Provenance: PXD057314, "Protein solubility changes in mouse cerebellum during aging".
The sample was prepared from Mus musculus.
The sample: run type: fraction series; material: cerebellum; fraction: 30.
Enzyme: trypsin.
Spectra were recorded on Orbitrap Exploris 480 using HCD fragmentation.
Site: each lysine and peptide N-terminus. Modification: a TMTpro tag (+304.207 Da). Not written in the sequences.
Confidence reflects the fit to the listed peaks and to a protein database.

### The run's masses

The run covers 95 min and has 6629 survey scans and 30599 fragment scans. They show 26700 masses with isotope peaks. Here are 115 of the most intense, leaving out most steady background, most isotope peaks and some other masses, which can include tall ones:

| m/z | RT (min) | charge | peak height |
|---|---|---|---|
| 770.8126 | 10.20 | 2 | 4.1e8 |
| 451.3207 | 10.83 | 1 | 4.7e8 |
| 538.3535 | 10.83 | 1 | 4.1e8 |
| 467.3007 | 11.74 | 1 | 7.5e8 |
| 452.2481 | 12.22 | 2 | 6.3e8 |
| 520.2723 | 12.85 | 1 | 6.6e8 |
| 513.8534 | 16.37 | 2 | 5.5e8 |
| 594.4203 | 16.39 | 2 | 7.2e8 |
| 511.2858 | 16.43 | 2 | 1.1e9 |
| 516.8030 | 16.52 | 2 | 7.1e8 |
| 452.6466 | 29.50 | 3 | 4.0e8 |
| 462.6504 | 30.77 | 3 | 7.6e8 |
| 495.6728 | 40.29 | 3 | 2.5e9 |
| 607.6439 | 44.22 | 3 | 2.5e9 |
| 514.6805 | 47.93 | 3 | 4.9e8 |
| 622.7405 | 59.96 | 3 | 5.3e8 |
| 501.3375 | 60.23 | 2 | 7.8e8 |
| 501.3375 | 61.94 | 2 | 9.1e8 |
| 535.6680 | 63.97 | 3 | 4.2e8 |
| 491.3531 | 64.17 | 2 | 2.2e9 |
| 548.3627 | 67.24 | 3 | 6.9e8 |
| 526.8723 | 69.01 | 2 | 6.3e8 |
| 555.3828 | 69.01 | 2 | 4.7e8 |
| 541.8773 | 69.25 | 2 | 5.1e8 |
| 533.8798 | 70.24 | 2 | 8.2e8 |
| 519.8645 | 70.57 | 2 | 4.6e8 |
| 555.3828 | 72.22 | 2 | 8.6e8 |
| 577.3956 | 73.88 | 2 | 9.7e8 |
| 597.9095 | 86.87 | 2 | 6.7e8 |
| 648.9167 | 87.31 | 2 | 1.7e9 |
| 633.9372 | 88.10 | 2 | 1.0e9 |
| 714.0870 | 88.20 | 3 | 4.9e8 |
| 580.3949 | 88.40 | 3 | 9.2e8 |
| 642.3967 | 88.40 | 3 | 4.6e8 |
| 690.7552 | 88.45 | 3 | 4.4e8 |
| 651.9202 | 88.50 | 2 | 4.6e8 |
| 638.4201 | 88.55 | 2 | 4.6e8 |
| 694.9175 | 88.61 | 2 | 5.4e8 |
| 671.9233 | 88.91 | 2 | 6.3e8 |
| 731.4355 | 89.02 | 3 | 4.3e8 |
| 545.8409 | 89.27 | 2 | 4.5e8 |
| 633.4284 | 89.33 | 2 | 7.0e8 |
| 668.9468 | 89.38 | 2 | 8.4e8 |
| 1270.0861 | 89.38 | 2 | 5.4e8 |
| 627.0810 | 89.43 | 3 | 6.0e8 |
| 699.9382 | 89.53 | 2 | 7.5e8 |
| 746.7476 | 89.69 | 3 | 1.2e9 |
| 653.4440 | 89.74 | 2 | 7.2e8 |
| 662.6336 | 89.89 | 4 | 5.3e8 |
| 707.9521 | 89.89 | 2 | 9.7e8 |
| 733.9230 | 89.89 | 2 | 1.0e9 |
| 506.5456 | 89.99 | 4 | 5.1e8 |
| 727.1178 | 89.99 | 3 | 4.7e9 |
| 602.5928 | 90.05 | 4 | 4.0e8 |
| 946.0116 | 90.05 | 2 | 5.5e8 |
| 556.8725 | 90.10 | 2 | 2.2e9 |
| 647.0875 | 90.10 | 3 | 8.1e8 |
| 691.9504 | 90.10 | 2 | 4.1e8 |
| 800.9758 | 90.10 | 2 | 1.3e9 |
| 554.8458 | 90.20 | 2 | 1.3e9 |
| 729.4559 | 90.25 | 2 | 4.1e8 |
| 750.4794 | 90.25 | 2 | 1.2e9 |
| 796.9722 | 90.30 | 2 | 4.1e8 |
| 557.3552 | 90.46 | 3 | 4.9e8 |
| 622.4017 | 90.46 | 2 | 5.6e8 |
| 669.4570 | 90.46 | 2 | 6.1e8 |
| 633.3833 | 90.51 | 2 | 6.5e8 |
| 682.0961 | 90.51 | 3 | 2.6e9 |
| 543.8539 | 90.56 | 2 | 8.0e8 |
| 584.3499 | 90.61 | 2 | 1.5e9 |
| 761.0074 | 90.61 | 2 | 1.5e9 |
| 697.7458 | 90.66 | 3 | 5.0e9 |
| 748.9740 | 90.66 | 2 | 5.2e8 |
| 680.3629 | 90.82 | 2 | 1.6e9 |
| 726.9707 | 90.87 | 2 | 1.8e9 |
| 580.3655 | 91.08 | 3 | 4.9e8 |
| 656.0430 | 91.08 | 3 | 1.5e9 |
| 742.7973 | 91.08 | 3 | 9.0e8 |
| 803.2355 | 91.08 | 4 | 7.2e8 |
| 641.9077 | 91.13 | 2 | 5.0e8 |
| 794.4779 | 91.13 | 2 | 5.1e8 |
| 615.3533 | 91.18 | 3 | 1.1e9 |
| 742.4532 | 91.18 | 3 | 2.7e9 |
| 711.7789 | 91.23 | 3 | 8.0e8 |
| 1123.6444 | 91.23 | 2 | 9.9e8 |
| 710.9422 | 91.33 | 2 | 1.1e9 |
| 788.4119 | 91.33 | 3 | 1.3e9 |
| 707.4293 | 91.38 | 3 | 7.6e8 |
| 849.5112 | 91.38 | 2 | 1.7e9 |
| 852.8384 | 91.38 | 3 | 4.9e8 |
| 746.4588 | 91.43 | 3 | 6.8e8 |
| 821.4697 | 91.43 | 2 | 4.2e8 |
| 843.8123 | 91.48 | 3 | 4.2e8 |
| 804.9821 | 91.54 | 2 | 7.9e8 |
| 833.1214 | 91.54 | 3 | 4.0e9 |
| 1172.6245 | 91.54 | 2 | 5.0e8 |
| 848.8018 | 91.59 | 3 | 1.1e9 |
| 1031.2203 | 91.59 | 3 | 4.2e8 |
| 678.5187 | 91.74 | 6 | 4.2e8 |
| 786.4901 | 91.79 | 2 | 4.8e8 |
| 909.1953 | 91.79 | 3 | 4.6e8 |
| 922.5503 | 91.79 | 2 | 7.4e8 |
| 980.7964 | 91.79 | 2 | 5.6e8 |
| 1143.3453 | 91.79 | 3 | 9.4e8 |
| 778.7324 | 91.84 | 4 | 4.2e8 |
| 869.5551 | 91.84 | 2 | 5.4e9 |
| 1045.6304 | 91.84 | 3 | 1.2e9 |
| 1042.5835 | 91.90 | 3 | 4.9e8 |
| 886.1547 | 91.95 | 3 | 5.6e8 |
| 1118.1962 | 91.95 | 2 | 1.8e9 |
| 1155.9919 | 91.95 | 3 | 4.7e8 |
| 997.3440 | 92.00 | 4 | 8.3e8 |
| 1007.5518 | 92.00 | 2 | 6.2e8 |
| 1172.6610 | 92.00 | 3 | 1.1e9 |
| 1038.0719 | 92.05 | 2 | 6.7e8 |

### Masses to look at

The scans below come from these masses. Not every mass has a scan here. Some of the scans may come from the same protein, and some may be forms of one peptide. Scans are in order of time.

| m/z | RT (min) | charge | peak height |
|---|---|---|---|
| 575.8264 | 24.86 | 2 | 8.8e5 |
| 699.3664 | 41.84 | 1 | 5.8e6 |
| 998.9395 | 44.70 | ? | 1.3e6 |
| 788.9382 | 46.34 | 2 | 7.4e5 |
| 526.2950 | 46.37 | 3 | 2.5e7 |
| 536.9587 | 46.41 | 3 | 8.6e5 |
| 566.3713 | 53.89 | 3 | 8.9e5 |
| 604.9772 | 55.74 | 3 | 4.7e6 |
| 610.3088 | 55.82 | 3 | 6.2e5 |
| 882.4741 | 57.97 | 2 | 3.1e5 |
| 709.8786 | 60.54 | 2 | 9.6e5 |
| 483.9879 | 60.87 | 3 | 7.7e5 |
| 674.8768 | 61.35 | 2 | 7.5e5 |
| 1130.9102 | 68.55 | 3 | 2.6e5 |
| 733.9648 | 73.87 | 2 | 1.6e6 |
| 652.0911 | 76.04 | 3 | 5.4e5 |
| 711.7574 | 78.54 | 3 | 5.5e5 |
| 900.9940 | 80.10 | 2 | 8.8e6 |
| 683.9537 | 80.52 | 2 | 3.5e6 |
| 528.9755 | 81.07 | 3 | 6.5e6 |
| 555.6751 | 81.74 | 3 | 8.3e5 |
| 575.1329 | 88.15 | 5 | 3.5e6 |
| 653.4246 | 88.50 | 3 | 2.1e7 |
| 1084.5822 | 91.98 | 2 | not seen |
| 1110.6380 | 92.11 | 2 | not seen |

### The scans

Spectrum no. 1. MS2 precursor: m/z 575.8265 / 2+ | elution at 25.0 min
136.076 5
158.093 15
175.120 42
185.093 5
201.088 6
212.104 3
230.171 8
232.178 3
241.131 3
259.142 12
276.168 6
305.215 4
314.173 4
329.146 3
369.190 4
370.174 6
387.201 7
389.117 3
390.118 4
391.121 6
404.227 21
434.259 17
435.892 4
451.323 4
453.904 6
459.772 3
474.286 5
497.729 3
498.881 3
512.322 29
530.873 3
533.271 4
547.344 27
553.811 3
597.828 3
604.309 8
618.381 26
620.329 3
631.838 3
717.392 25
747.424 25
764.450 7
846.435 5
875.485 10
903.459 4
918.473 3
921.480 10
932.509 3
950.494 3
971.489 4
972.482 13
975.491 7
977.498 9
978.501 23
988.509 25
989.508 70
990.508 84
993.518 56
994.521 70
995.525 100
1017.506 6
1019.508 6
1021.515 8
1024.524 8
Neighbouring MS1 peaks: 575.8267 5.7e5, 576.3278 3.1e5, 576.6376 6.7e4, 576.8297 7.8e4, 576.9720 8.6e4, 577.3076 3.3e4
Candidate: ELAEQTR
Confidence: secure, 99%
Fragment annotation: y1-NH3 158.093, y1 175.120, y2-NH3 259.142, y2 276.168, whole tag 305.215, internal LAE 314.173, internal AEQ 329.146, y3-NH3 387.201, y3 404.227, b1 434.259, y4 533.271, b2 547.344, y5 604.309, b3 618.381, y6 717.392, b4 747.424, b5 875.485

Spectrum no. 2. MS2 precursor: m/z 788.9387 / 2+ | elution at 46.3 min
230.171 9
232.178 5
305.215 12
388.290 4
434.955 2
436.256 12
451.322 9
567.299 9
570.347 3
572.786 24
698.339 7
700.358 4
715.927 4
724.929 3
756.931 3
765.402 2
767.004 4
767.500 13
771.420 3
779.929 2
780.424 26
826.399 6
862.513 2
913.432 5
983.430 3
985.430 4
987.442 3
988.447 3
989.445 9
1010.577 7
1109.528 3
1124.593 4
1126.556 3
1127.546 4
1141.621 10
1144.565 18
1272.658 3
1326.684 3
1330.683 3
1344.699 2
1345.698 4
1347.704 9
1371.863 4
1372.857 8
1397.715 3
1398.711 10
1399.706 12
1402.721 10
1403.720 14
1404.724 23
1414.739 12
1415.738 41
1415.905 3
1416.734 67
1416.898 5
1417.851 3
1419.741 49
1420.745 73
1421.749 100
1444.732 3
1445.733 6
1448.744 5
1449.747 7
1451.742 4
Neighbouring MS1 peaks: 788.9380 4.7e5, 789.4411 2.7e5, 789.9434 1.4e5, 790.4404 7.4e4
Candidate: MMMQSGRK
Confidence: probable, 90%
Fragment annotation: whole tag 305.215, b1 436.256, y1 451.322, b2 567.299, b3 698.339, precursor-H2O++ 779.929, precursor-NH3++ 780.424, b4 826.399, y5-NH3 862.513, b5 913.432, y6 1010.577, b7-NH3 1109.528, y7-NH3 1124.593, b7 1126.556, y7 1141.621

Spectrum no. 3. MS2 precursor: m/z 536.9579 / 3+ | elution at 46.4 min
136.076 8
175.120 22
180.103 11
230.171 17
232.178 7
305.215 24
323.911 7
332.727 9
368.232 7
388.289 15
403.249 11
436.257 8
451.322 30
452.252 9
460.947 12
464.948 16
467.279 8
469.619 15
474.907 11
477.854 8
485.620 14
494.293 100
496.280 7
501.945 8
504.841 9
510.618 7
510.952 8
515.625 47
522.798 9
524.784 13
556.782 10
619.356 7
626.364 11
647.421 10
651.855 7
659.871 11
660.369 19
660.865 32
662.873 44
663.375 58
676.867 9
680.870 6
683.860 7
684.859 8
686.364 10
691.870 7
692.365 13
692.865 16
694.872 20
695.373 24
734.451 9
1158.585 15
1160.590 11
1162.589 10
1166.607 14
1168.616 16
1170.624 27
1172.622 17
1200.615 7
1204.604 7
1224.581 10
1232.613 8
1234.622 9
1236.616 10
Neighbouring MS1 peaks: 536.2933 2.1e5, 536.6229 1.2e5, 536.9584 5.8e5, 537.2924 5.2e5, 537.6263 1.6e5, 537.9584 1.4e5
Candidate: M(ox)M(ox)MQSGRK
Confidence: outside chance, 35%
Competing matches: MM(ox)M(ox)QSGRK (outside chance, 30%); M(ox)MM(ox)QSGRK (outside chance, 25%)
Fragment annotation (best match): whole tag 305.215, y3++ 332.727, y1 451.322, b1 452.252, precursor-CH4SO+++ 515.625, y3-NH3 647.421, y4-NH3 734.451

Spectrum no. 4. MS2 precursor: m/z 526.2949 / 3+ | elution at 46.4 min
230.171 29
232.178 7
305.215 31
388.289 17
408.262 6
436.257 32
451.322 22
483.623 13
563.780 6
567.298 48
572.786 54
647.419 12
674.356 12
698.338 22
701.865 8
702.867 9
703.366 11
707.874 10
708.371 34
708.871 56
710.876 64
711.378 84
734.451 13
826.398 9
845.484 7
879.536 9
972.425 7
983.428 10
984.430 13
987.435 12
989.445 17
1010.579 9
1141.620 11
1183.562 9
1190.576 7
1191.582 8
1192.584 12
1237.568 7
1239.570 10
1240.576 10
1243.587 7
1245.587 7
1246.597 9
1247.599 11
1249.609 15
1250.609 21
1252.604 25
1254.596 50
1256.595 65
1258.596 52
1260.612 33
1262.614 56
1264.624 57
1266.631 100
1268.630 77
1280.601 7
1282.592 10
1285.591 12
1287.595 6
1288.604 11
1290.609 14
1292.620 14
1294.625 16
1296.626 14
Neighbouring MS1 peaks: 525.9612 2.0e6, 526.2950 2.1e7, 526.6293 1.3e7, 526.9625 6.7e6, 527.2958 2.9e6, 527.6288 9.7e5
Same neutral mass as scan 2, in a different charge state and at about the same time. Recurring here: scan 2's b1, b2, b3, b4, y1, y6 and y7.
Candidate: MMMQSGRK
Confidence: probable, 90%
Fragment annotation: whole tag 305.215, a1 408.262, b1 436.257, y1 451.322, b7++ 563.780, b2 567.298, y3-NH3 647.419, b3 698.338, y4-NH3 734.451, b4 826.398, y5 879.536, y6 1010.579, y7 1141.620

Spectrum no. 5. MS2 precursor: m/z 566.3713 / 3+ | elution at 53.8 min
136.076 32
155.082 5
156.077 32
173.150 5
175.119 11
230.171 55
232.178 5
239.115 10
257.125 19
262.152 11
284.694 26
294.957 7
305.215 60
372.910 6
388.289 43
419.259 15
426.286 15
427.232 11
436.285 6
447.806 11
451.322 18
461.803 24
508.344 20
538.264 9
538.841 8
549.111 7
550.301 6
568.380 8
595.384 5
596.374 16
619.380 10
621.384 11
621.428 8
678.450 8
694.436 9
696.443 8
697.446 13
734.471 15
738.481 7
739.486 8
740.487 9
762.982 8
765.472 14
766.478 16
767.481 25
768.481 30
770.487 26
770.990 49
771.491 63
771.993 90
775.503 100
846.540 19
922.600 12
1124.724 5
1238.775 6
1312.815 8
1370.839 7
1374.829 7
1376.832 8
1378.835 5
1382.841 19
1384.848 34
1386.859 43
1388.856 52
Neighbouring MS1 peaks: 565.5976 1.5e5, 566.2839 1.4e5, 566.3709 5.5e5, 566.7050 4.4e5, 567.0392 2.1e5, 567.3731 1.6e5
Candidate: NKAPGLGK
Confidence: secure, 99%
Fragment annotation: whole tag 305.215, b1 419.259, b2++ 426.286, y1 451.322, b3++ 461.803, y2 508.344, b5++ 538.841, b6++ 595.384, y3 621.428, y4 678.450, y5 775.503, y6 846.540, b3 922.600

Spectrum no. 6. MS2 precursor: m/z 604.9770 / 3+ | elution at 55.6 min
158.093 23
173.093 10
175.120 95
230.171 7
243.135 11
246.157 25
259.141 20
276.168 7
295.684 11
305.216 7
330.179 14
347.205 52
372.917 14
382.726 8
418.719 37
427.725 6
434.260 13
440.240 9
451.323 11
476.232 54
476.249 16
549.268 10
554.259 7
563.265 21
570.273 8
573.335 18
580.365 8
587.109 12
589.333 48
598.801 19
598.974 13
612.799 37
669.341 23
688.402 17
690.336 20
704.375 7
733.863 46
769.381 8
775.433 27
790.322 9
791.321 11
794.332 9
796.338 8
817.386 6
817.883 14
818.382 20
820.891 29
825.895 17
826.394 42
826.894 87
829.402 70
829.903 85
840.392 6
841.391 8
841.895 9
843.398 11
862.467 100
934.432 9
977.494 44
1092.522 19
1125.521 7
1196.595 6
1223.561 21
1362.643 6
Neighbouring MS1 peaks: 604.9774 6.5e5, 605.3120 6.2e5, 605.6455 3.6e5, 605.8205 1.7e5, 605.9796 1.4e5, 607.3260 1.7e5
Candidate: ERMDDSSVLEATR
Confidence: secure, 99%
Fragment annotation: y1-NH3 158.093, internal AT 173.093, y1 175.120, internal LE 243.135, y2-NH3 259.141, y2 276.168, b2++ 295.684, whole tag 305.216, y3-NH3 330.179, y3 347.205, b4++ 418.719, b1 434.260, b5++ 476.232, y4 476.249, b7-H2O++ 554.259, b7++ 563.265, b2-NH3 573.335, y5 589.333, precursor-H2O+++ 598.974, b8++ 612.799, b9++ 669.341, y6 688.402, y12++ 690.336, b3-NH3 704.375, b10++ 733.863, b11++ 769.381, y7 775.433, y8 862.467, b5-NH3 934.432, y9 977.494, y10 1092.522, b7 1125.521, y11 1223.561, y12-NH3 1362.643

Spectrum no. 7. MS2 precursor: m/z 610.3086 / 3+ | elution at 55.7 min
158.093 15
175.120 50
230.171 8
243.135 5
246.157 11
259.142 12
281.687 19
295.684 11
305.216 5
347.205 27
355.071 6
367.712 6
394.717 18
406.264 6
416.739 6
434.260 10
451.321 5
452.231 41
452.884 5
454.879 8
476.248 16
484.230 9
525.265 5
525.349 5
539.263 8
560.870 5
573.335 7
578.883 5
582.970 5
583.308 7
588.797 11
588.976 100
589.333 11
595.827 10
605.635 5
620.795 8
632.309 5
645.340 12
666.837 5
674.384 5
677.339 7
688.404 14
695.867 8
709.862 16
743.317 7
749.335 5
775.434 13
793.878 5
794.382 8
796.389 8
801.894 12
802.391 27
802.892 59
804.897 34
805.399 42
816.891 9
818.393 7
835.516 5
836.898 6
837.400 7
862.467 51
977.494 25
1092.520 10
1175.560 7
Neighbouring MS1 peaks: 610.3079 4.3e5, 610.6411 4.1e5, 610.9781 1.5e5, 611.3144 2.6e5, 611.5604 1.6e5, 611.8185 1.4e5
Compared with scan 6, this peptide measures about 15.99 Da heavier. Shared peaks include scan 6's y3, y4, y5, y6, y7, y8, y9 and y10. Moved by the same mass, divided by the ion's charge: scan 6's b5++ to 484.230, b8++ to 620.795, b9++ to 677.339.
Candidate: ERM(ox)DDSSVLEATR
Confidence: secure, 99%
Fragment annotation: y1-NH3 158.093, y1 175.120, y2-NH3 259.142, b2++ 295.684, whole tag 305.216, y3 347.205, a1 406.264, b1 434.260, y4 476.248, b5++ 484.230, b2-NH3 573.335, precursor-CH4SO+++ 588.976, y5 589.333, b8++ 620.795, b9++ 677.339, y6 688.404, y7 775.434, y8 862.467, y9 977.494, y10 1092.520, y11-CH4SO 1175.560

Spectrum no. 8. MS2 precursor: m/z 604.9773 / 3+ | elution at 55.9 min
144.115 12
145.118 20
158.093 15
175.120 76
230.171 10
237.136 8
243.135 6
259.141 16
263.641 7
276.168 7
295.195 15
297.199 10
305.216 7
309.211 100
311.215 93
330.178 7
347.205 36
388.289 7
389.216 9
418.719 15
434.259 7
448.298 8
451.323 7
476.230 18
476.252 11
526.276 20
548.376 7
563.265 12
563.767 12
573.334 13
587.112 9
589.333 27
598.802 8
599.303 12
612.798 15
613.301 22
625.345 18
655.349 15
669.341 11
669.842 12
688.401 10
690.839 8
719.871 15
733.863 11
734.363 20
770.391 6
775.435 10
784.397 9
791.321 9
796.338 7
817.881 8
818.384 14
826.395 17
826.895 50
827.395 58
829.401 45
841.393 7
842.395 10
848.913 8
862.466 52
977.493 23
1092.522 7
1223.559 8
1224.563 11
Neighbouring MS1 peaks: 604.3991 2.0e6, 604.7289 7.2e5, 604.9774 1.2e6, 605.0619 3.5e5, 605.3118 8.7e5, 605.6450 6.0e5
The same precursor as scan 6 and at about the same time. Shared peaks include that scan's y4, y5, y6, y7, y8, y9, y10 and y11.
Candidate: ERMDDSSVLEATR
Confidence: secure, 99%
Fragment annotation: y1-NH3 158.093, y1 175.120, y2-NH3 259.141, y2 276.168, whole tag 305.216, y3-NH3 330.178, y3 347.205, b4++ 418.719, b1 434.259, b5++ 476.230, y4 476.252, b7++ 563.265, b7++ isotope 563.767, b2-NH3 573.334, y5 589.333, precursor-NH3+++ 599.303, b8++ 612.798, b8++ isotope 613.301, b9++ 669.341, b9++ isotope 669.842, y6 688.401, b10++ 733.863, b10++ isotope 734.363, y7 775.435, y8 862.466, y9 977.493, y10 1092.522, y11 1223.559, y11 isotope 1224.563

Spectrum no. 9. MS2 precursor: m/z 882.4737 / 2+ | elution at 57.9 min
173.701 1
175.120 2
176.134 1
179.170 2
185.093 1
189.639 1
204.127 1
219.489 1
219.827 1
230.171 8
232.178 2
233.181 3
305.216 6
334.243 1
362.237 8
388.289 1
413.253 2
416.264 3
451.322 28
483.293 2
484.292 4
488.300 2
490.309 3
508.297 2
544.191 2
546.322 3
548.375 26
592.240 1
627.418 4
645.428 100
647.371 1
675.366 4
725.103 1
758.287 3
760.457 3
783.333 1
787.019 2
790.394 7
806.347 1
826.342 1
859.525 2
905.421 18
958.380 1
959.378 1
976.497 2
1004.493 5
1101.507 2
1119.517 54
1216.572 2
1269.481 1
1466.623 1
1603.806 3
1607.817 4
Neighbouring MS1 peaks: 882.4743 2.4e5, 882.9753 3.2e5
Candidate: GPSEDDVDPPK
Confidence: secure, 99%
Fragment annotation: internal PS 185.093, whole tag 305.216, a1 334.243, b1 362.237, y1 451.322, internal PSEDD 544.191, b3 546.322, y2 548.375, y3-H2O 627.418, y3 645.428, a4 647.371, b4 675.366, y4 760.457, b5 790.394, y5 859.525, b6 905.421, a7 976.497, b7 1004.493, b8-H2O 1101.507, b8 1119.517, b9 1216.572

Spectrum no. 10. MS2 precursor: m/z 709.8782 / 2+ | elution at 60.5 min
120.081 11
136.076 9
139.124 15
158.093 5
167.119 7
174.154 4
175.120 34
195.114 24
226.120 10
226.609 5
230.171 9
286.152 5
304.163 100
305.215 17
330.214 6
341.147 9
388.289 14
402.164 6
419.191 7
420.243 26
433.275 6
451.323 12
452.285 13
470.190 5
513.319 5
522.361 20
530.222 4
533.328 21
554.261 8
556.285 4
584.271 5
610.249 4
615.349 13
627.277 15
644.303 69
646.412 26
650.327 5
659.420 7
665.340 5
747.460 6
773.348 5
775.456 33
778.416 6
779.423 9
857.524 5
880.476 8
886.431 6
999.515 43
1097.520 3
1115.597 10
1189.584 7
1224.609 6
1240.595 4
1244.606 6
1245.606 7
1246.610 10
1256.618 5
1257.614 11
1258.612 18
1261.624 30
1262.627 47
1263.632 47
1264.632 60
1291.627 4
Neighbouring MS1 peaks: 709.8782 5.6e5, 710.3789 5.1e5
Candidate: DILEPQDER
Confidence: secure, 99%
Fragment annotation: y1-NH3 158.093, y1 175.120, internal PQ 226.120, y2-H2O 286.152, y2 304.163, whole tag 305.215, internal PQD 341.147, y3-NH3 402.164, y3 419.191, b1 420.243, internal EPQD 470.190, y4-NH3 530.222, b2 533.328, y5-NH3 627.277, y5 644.303, b3 646.412, a4 747.460, y6 773.348, b4 775.456, y7 886.431, y8 999.515, b7 1115.597

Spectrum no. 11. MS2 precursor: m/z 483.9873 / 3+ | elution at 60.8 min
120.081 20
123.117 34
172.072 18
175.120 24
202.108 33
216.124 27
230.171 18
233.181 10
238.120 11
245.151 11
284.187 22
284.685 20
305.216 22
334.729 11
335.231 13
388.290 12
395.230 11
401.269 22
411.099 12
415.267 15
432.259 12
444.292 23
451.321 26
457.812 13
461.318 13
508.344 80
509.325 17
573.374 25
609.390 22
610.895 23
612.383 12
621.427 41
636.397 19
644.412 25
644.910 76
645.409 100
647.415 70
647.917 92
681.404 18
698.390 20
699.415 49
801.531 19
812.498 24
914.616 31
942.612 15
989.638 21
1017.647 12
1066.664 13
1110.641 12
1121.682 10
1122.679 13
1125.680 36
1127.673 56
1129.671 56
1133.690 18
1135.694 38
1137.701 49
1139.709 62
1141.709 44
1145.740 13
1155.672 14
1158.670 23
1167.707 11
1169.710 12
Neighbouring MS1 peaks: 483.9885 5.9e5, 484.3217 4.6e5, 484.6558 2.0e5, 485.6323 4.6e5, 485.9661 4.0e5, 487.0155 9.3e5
Candidate: RPASLIGK
Confidence: secure, 98%
Fragment annotation: whole tag 305.216, b5++ 415.267, y1 451.321, b1 461.318, y2 508.344, b3-NH3 612.383, y3 621.427, b4-NH3 699.415, b5-NH3 812.498, a6 914.616, b6 942.612, y7 989.638

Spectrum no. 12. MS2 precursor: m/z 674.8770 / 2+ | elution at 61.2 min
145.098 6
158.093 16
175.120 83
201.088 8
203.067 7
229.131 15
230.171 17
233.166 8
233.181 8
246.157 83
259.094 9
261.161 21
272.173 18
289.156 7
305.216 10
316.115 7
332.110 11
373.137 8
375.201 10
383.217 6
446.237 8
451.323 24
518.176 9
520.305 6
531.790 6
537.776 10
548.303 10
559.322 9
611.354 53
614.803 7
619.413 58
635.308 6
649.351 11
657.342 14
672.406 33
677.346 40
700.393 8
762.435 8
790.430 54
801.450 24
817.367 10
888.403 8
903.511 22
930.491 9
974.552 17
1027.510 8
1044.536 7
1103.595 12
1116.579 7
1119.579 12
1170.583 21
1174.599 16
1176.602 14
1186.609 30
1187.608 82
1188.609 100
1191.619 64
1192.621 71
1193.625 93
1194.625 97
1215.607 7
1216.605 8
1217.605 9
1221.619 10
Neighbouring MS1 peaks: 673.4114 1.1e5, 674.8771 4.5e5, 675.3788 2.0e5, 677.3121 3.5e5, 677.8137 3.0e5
Candidate: NEELLAEAR
Confidence: secure, 99%
Fragment annotation: y1-NH3 158.093, y1 175.120, y2-NH3 229.131, y2 246.157, whole tag 305.216, y3 375.201, y4 446.237, a2 520.305, b2 548.303, y5 559.322, a3 649.351, y6 672.406, b3 677.346, a4 762.435, b4 790.430, y7 801.450, b5 903.511, y8 930.491, b6 974.552, b7 1103.595

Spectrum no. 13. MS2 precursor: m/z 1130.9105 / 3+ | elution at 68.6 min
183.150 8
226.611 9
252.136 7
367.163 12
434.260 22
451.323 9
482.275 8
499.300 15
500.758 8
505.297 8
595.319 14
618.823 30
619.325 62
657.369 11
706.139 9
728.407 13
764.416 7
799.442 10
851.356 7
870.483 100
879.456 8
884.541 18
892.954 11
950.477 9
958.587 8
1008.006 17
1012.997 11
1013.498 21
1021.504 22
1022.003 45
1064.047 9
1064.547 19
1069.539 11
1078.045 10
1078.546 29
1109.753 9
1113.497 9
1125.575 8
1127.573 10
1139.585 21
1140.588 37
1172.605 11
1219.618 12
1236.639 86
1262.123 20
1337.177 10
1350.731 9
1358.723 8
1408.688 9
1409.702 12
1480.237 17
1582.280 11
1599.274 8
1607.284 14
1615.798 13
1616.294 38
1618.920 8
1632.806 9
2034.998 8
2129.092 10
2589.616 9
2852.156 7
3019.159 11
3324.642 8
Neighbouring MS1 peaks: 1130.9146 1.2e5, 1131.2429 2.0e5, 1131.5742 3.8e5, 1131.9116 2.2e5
Candidate: EAAGSGAGRQPAPAEENGSLPPGDAAASAPLGGR
Confidence: probable, 90%
Fragment annotation: internal PPG 252.136, internal PPGD 367.163, b1 434.260, y5-NH3 482.275, y5 499.300, b2 505.297, b10++ 595.319, y14++ 618.823, y7 657.369, y8 728.407, y9 799.442, y10 870.483, b19-NH3++ 1012.997, b19-NH3++ isotope 1013.498, b19++ 1021.504, b19++ isotope 1022.003, b20-NH3++ 1069.539, b20++ 1078.045, y13 1139.585, b10-NH3 1172.605, y14-NH3 1219.618, y14 1236.639

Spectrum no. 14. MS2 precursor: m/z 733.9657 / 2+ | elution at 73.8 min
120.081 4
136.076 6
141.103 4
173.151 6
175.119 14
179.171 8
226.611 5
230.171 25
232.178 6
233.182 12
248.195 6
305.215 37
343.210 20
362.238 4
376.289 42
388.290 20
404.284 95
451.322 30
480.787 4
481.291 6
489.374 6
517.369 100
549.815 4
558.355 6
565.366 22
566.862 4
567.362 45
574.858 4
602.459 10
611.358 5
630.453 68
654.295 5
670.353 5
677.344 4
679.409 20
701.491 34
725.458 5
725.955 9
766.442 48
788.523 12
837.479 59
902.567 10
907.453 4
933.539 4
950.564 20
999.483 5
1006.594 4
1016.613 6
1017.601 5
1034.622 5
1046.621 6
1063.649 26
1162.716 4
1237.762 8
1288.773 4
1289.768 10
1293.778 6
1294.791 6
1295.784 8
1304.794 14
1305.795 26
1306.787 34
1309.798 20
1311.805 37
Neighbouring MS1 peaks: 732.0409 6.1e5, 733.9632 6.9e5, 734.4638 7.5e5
Candidate: VLIASNNK
Confidence: secure, 99%
Fragment annotation: whole tag 305.215, a1 376.289, b1 404.284, y1 451.322, a2 489.374, b2 517.369, y2 565.366, a3 602.459, b3 630.453, y3 679.409, b4 701.491, precursor-NH3++ 725.458, y4 766.442, b5 788.523, y5 837.479, b6 902.567, y6-NH3 933.539, y6 950.564, b7 1016.613, y7-NH3 1046.621, y7 1063.649

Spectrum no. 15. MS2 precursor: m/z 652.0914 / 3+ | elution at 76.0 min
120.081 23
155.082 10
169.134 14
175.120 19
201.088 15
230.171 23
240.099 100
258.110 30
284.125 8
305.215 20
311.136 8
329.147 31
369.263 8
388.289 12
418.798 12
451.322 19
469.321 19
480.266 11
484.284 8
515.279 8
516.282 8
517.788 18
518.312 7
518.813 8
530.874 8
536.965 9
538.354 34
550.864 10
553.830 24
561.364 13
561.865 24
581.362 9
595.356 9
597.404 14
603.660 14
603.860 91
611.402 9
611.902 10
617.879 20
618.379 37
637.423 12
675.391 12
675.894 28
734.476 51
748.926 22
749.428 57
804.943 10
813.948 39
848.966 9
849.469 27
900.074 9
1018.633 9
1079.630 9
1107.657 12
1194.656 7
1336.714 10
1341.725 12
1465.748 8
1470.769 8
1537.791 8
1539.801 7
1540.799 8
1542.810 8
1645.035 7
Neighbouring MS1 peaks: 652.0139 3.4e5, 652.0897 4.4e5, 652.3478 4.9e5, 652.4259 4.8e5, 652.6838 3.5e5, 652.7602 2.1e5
Candidate: KVTPSVPVSK
Confidence: probable, 90%
Fragment annotation: whole tag 305.215, b1++ 369.263, b2++ 418.798, y1 451.322, b3++ 469.321, y2 538.354, b5++ 561.364, y3 637.423, y4 734.476

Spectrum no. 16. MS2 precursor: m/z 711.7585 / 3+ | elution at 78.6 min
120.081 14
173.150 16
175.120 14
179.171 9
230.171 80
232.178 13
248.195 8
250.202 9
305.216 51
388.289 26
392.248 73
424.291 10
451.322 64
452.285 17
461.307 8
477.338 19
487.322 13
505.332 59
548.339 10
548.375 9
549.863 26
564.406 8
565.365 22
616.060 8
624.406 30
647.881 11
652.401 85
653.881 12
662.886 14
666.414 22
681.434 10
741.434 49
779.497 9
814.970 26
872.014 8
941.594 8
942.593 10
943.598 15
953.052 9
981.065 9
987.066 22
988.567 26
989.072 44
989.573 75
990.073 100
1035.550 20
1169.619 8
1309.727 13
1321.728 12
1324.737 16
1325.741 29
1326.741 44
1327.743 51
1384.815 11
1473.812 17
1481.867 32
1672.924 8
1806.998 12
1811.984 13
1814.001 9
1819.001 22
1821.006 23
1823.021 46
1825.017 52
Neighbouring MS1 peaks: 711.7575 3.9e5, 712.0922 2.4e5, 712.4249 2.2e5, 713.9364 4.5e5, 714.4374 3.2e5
Candidate: SIFPGGGDKTNK
Confidence: secure, 99%
Fragment annotation: Imm-F 120.081, whole tag 305.216, b1 392.248, y1 451.322, a2 477.338, b2-H2O 487.322, b2 505.332, y2-NH3 548.339, y4++ 549.863, y2 565.365, a3 624.406, b3 652.401, y3 666.414, y9++ 741.434, y10++ 814.970, b8 1035.550, y8 1384.815, y9 1481.867

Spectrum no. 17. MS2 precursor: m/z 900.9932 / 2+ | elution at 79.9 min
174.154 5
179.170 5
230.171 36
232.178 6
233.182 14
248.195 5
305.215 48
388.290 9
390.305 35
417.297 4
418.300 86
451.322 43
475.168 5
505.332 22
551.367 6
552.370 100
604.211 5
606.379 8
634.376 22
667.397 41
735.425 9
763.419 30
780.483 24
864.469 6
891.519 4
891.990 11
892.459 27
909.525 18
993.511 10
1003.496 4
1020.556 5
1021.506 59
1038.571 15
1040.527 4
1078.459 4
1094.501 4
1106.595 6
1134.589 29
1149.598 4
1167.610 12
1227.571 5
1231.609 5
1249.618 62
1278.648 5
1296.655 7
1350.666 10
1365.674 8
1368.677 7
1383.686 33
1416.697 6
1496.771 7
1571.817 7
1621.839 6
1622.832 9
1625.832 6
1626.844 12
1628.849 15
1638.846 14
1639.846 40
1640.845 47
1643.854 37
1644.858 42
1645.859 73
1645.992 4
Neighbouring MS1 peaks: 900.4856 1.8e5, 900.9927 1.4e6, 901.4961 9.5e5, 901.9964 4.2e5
Candidate: ISEEEELDTK
Confidence: secure, 99%
Fragment annotation: whole tag 305.215, a1 390.305, b1 418.300, y1 451.322, internal SEEE 475.168, b2 505.332, y2 552.370, a3 606.379, b3 634.376, y3 667.397, a4 735.425, b4 763.419, y4 780.483, a5 864.469, y5-H2O 891.519, precursor-H2O++ 891.990, b5 892.459, y5 909.525, a6 993.511, b6-H2O 1003.496, y6-H2O 1020.556, b6 1021.506, y6 1038.571, a7 1106.595, b7 1134.589, y7-H2O 1149.598, y7 1167.610, b8-H2O 1231.609, b8 1249.618, y8-H2O 1278.648, y8 1296.655, b9 1350.666, y9-H2O 1365.674, y9 1383.686

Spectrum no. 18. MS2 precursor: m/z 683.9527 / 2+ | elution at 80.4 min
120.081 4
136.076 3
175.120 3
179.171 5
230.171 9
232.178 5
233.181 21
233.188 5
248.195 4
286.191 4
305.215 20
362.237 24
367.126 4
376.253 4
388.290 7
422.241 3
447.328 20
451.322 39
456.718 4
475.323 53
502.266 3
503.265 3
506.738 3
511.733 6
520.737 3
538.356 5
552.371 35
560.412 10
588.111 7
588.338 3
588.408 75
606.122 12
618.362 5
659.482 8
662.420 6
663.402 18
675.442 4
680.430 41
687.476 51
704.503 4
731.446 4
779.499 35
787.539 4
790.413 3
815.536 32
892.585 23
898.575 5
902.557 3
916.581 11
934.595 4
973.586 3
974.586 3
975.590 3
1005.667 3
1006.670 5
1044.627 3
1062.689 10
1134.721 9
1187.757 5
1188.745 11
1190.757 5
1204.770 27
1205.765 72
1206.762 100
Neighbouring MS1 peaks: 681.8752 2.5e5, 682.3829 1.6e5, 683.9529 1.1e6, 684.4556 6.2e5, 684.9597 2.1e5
Candidate: GILVQTK
Confidence: secure, 99%
Fragment annotation: whole tag 305.215, b1 362.237, a2 447.328, y1 451.322, b2 475.323, y2 552.371, a3 560.412, b3 588.408, a4 659.482, y3-H2O 662.420, y3-NH3 663.402, precursor-NH3++ 675.442, y3 680.430, b4 687.476, y4 779.499, a5 787.539, b5 815.536, y5 892.585, b6-H2O 898.575, b6 916.581, y6 1005.667

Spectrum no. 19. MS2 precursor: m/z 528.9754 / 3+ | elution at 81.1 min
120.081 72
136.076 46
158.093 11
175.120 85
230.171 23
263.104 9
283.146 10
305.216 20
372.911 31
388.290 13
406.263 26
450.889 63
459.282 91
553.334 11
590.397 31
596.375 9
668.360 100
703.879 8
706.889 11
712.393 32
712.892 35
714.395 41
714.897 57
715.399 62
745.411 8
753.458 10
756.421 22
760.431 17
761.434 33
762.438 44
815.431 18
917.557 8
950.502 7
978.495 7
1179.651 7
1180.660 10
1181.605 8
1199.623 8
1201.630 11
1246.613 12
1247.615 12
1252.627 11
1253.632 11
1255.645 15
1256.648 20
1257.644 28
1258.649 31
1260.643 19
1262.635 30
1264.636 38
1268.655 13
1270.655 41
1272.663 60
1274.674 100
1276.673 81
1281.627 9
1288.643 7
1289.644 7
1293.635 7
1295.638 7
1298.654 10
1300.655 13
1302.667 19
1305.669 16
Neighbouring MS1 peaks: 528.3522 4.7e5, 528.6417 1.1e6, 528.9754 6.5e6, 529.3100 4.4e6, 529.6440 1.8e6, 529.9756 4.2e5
Candidate: TFDFYKR
Confidence: secure, 98%
Fragment annotation: Imm-F 120.081, Imm-Y 136.076, y1-NH3 158.093, y1 175.120, whole tag 305.216, b1 406.263, y4++ 459.282, b2 553.334, y2-NH3 590.397, b3 668.360, y3-NH3 753.458, b4 815.431, y4 917.557, a5 950.502, b5 978.495, y6 1179.651

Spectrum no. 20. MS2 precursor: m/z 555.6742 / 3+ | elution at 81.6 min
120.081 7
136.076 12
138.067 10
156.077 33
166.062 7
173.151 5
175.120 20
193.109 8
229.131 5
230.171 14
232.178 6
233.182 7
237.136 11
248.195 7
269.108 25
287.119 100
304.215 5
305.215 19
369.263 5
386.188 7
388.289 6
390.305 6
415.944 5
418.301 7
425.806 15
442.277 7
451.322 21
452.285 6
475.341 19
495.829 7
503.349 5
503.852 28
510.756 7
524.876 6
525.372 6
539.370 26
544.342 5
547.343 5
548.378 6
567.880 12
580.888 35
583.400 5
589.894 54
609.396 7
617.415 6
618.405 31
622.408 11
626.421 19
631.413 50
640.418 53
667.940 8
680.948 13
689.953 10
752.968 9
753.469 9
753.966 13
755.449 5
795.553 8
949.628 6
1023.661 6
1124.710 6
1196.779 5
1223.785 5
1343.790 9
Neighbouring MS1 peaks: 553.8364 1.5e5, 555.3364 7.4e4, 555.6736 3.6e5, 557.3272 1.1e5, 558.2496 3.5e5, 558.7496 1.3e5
Candidate: KLVGATTVHM
Confidence: secure, 99%
Fragment annotation: internal VH 237.136, y2-H2O 269.108, y2 287.119, whole tag 305.215, b1++ 369.263, y3 386.188, b2++ 425.806, b3++ 475.341, b4++ 503.852, b5++ 539.370, b6-H2O++ 580.888, b6++ 589.894, b7-H2O++ 631.413, b7++ 640.418, b8-H2O++ 680.948, b8++ 689.953

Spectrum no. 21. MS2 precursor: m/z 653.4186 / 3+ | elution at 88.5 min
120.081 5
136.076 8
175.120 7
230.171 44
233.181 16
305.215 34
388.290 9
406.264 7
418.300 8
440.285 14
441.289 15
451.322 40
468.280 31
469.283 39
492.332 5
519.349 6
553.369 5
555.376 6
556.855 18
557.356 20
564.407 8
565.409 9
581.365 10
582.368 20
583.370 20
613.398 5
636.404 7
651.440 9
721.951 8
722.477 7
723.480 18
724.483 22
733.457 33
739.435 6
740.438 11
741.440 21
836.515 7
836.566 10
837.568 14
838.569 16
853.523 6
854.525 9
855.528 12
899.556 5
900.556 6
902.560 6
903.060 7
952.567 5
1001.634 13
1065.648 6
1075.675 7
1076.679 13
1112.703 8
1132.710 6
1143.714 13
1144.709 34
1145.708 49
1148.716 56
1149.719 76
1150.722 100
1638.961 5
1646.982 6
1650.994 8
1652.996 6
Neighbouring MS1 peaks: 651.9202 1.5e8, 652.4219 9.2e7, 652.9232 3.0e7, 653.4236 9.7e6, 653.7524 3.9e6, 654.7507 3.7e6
Candidate: KFVEIPGQK
Confidence: probable, 90%
Fragment annotation: Imm-F 120.081, whole tag 305.215, y1 451.322, b3++ 492.332, b4++ 556.855, b4++ isotope 557.356, b5++ 613.398, y3 636.404, y4 733.457, b4 1112.703

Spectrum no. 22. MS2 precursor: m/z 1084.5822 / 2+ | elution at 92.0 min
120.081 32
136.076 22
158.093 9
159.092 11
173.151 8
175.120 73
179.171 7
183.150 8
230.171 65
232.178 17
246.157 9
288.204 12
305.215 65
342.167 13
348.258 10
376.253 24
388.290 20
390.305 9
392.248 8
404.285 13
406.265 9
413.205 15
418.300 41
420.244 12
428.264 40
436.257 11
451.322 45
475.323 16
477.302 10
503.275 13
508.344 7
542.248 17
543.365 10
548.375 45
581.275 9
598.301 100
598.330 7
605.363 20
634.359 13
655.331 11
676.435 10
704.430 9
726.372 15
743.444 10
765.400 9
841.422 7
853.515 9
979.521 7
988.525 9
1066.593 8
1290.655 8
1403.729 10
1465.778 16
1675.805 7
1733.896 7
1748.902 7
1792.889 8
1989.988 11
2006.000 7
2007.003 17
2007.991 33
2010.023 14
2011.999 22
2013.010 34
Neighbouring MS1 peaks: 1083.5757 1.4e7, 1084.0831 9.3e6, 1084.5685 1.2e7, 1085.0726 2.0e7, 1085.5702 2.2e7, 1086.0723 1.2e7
Candidate: MGGFGSIIQLYPGDGPVR
Confidence: uncertain, 60%
Fragment annotation: Imm-F 120.081, Imm-Y 136.076, y1-NH3 158.093, y1 175.120, whole tag 305.215, y4 428.264, b1 436.257, b6 841.422

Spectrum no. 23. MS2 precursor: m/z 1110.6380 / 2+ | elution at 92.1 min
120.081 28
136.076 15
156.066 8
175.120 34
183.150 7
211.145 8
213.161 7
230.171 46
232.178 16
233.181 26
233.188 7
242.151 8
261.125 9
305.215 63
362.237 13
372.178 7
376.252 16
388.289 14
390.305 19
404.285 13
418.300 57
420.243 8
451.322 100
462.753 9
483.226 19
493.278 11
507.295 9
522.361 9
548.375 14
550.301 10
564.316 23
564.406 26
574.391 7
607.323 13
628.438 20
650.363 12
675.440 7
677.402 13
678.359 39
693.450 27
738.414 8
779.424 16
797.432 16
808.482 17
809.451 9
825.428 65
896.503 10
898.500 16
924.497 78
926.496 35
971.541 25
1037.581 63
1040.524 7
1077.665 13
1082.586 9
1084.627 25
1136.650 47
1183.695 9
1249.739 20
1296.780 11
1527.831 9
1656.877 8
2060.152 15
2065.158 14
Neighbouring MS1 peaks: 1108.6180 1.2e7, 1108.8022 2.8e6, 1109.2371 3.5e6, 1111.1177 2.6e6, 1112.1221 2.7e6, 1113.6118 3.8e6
Candidate: GMGGAFVLVLYDEIK
Confidence: secure, 99%
Fragment annotation: Imm-F 120.081, Imm-Y 136.076, internal VL 213.161, whole tag 305.215, b1 362.237, y1 451.322, b2 493.278, b3 550.301, y2 564.406, b4 607.323, a5 650.363, y3-H2O 675.440, b5 678.359, y3 693.450, a6 797.432, y4 808.482, b6 825.428, a7 896.503, b7 924.497, y5 971.541, b8 1037.581, y6 1084.627, b9 1136.650, y7 1183.695, b10 1249.739, y8 1296.780, b12 1527.831, b13 1656.877

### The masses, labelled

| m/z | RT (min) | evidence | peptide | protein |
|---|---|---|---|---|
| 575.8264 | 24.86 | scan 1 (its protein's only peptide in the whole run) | ELAEQTR | Adgrl3 (rests on one peptide) |
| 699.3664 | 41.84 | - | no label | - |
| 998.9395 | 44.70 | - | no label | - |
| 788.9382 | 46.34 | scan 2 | MMMQSGRK | Slc25a4 (or a close relative) |
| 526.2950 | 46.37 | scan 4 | MMMQSGRK | Slc25a4 (or a close relative) |
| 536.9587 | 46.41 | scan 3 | M(ox)M(ox)MQSGRK (site uncertain) | Slc25a4 (or a close relative) |
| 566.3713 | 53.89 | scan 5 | NKAPGLGK | Birc6 |
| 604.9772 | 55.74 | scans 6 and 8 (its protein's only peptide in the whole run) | ERMDDSSVLEATR | Pakap (rests on one peptide) |
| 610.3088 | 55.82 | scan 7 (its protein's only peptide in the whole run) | ERM(ox)DDSSVLEATR | Pakap (rests on one peptide) |
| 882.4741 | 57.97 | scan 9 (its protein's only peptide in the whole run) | GPSEDDVDPPK | Ddx21 (rests on one peptide) |
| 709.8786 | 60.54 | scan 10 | DILEPQDER | Lrba |
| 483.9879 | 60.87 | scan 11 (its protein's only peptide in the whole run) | RPASLIGK | Adcy9 (rests on one peptide) |
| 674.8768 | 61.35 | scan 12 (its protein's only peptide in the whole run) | NEELLAEAR | Drp2 (rests on one peptide) |
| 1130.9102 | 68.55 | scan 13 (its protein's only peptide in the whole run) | EAAGSGAGRQPAPAEENGSLPPGDAAASAPLGGR | Slc22a23 (rests on one peptide) |
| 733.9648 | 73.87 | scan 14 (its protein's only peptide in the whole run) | VLIASNNK | Lrch3 (or a close relative) (rests on one peptide) |
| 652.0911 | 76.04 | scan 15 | KVTPSVPVSK | Lrba |
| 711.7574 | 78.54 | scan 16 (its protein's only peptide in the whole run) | SIFPGGGDKTNK | Pak3 (rests on one peptide) |
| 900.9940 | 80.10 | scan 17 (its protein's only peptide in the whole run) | ISEEEELDTK | Pea15 (rests on one peptide) |
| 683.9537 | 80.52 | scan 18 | GILVQTK | H1-2 |
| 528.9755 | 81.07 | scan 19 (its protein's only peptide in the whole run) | TFDFYKR | Mrpl38 (rests on one peptide) |
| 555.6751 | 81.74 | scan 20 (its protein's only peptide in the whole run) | KLVGATTVHM | Dglucy (rests on one peptide) |
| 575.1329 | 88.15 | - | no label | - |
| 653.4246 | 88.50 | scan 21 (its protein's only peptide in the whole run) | KFVEIPGQK | Ssb (rests on one peptide) |
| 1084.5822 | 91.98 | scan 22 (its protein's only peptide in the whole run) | MGGFGSIIQLYPGDGPVR (uncertain) | Trmt6, if the peptide is right (rests on one peptide) |
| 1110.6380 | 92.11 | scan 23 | GMGGAFVLVLYDEIK | Slc25a4 (or a close relative) |

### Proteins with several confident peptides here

- Scans 2, 3, 4 and 23: 2 peptides of ADP/ATP translocase 1 (Slc25a4, P48962). These scans cover residues 238-245 and 281-295 of its 298 residues. Each could also come from a close relative.
- Scans 10 and 15: 2 peptides of Lipopolysaccharide-responsive and beige-like anchor protein (Lrba, Q9ESE1). These scans cover residues 1550-1558 and 1668-1677 of its 2856 residues.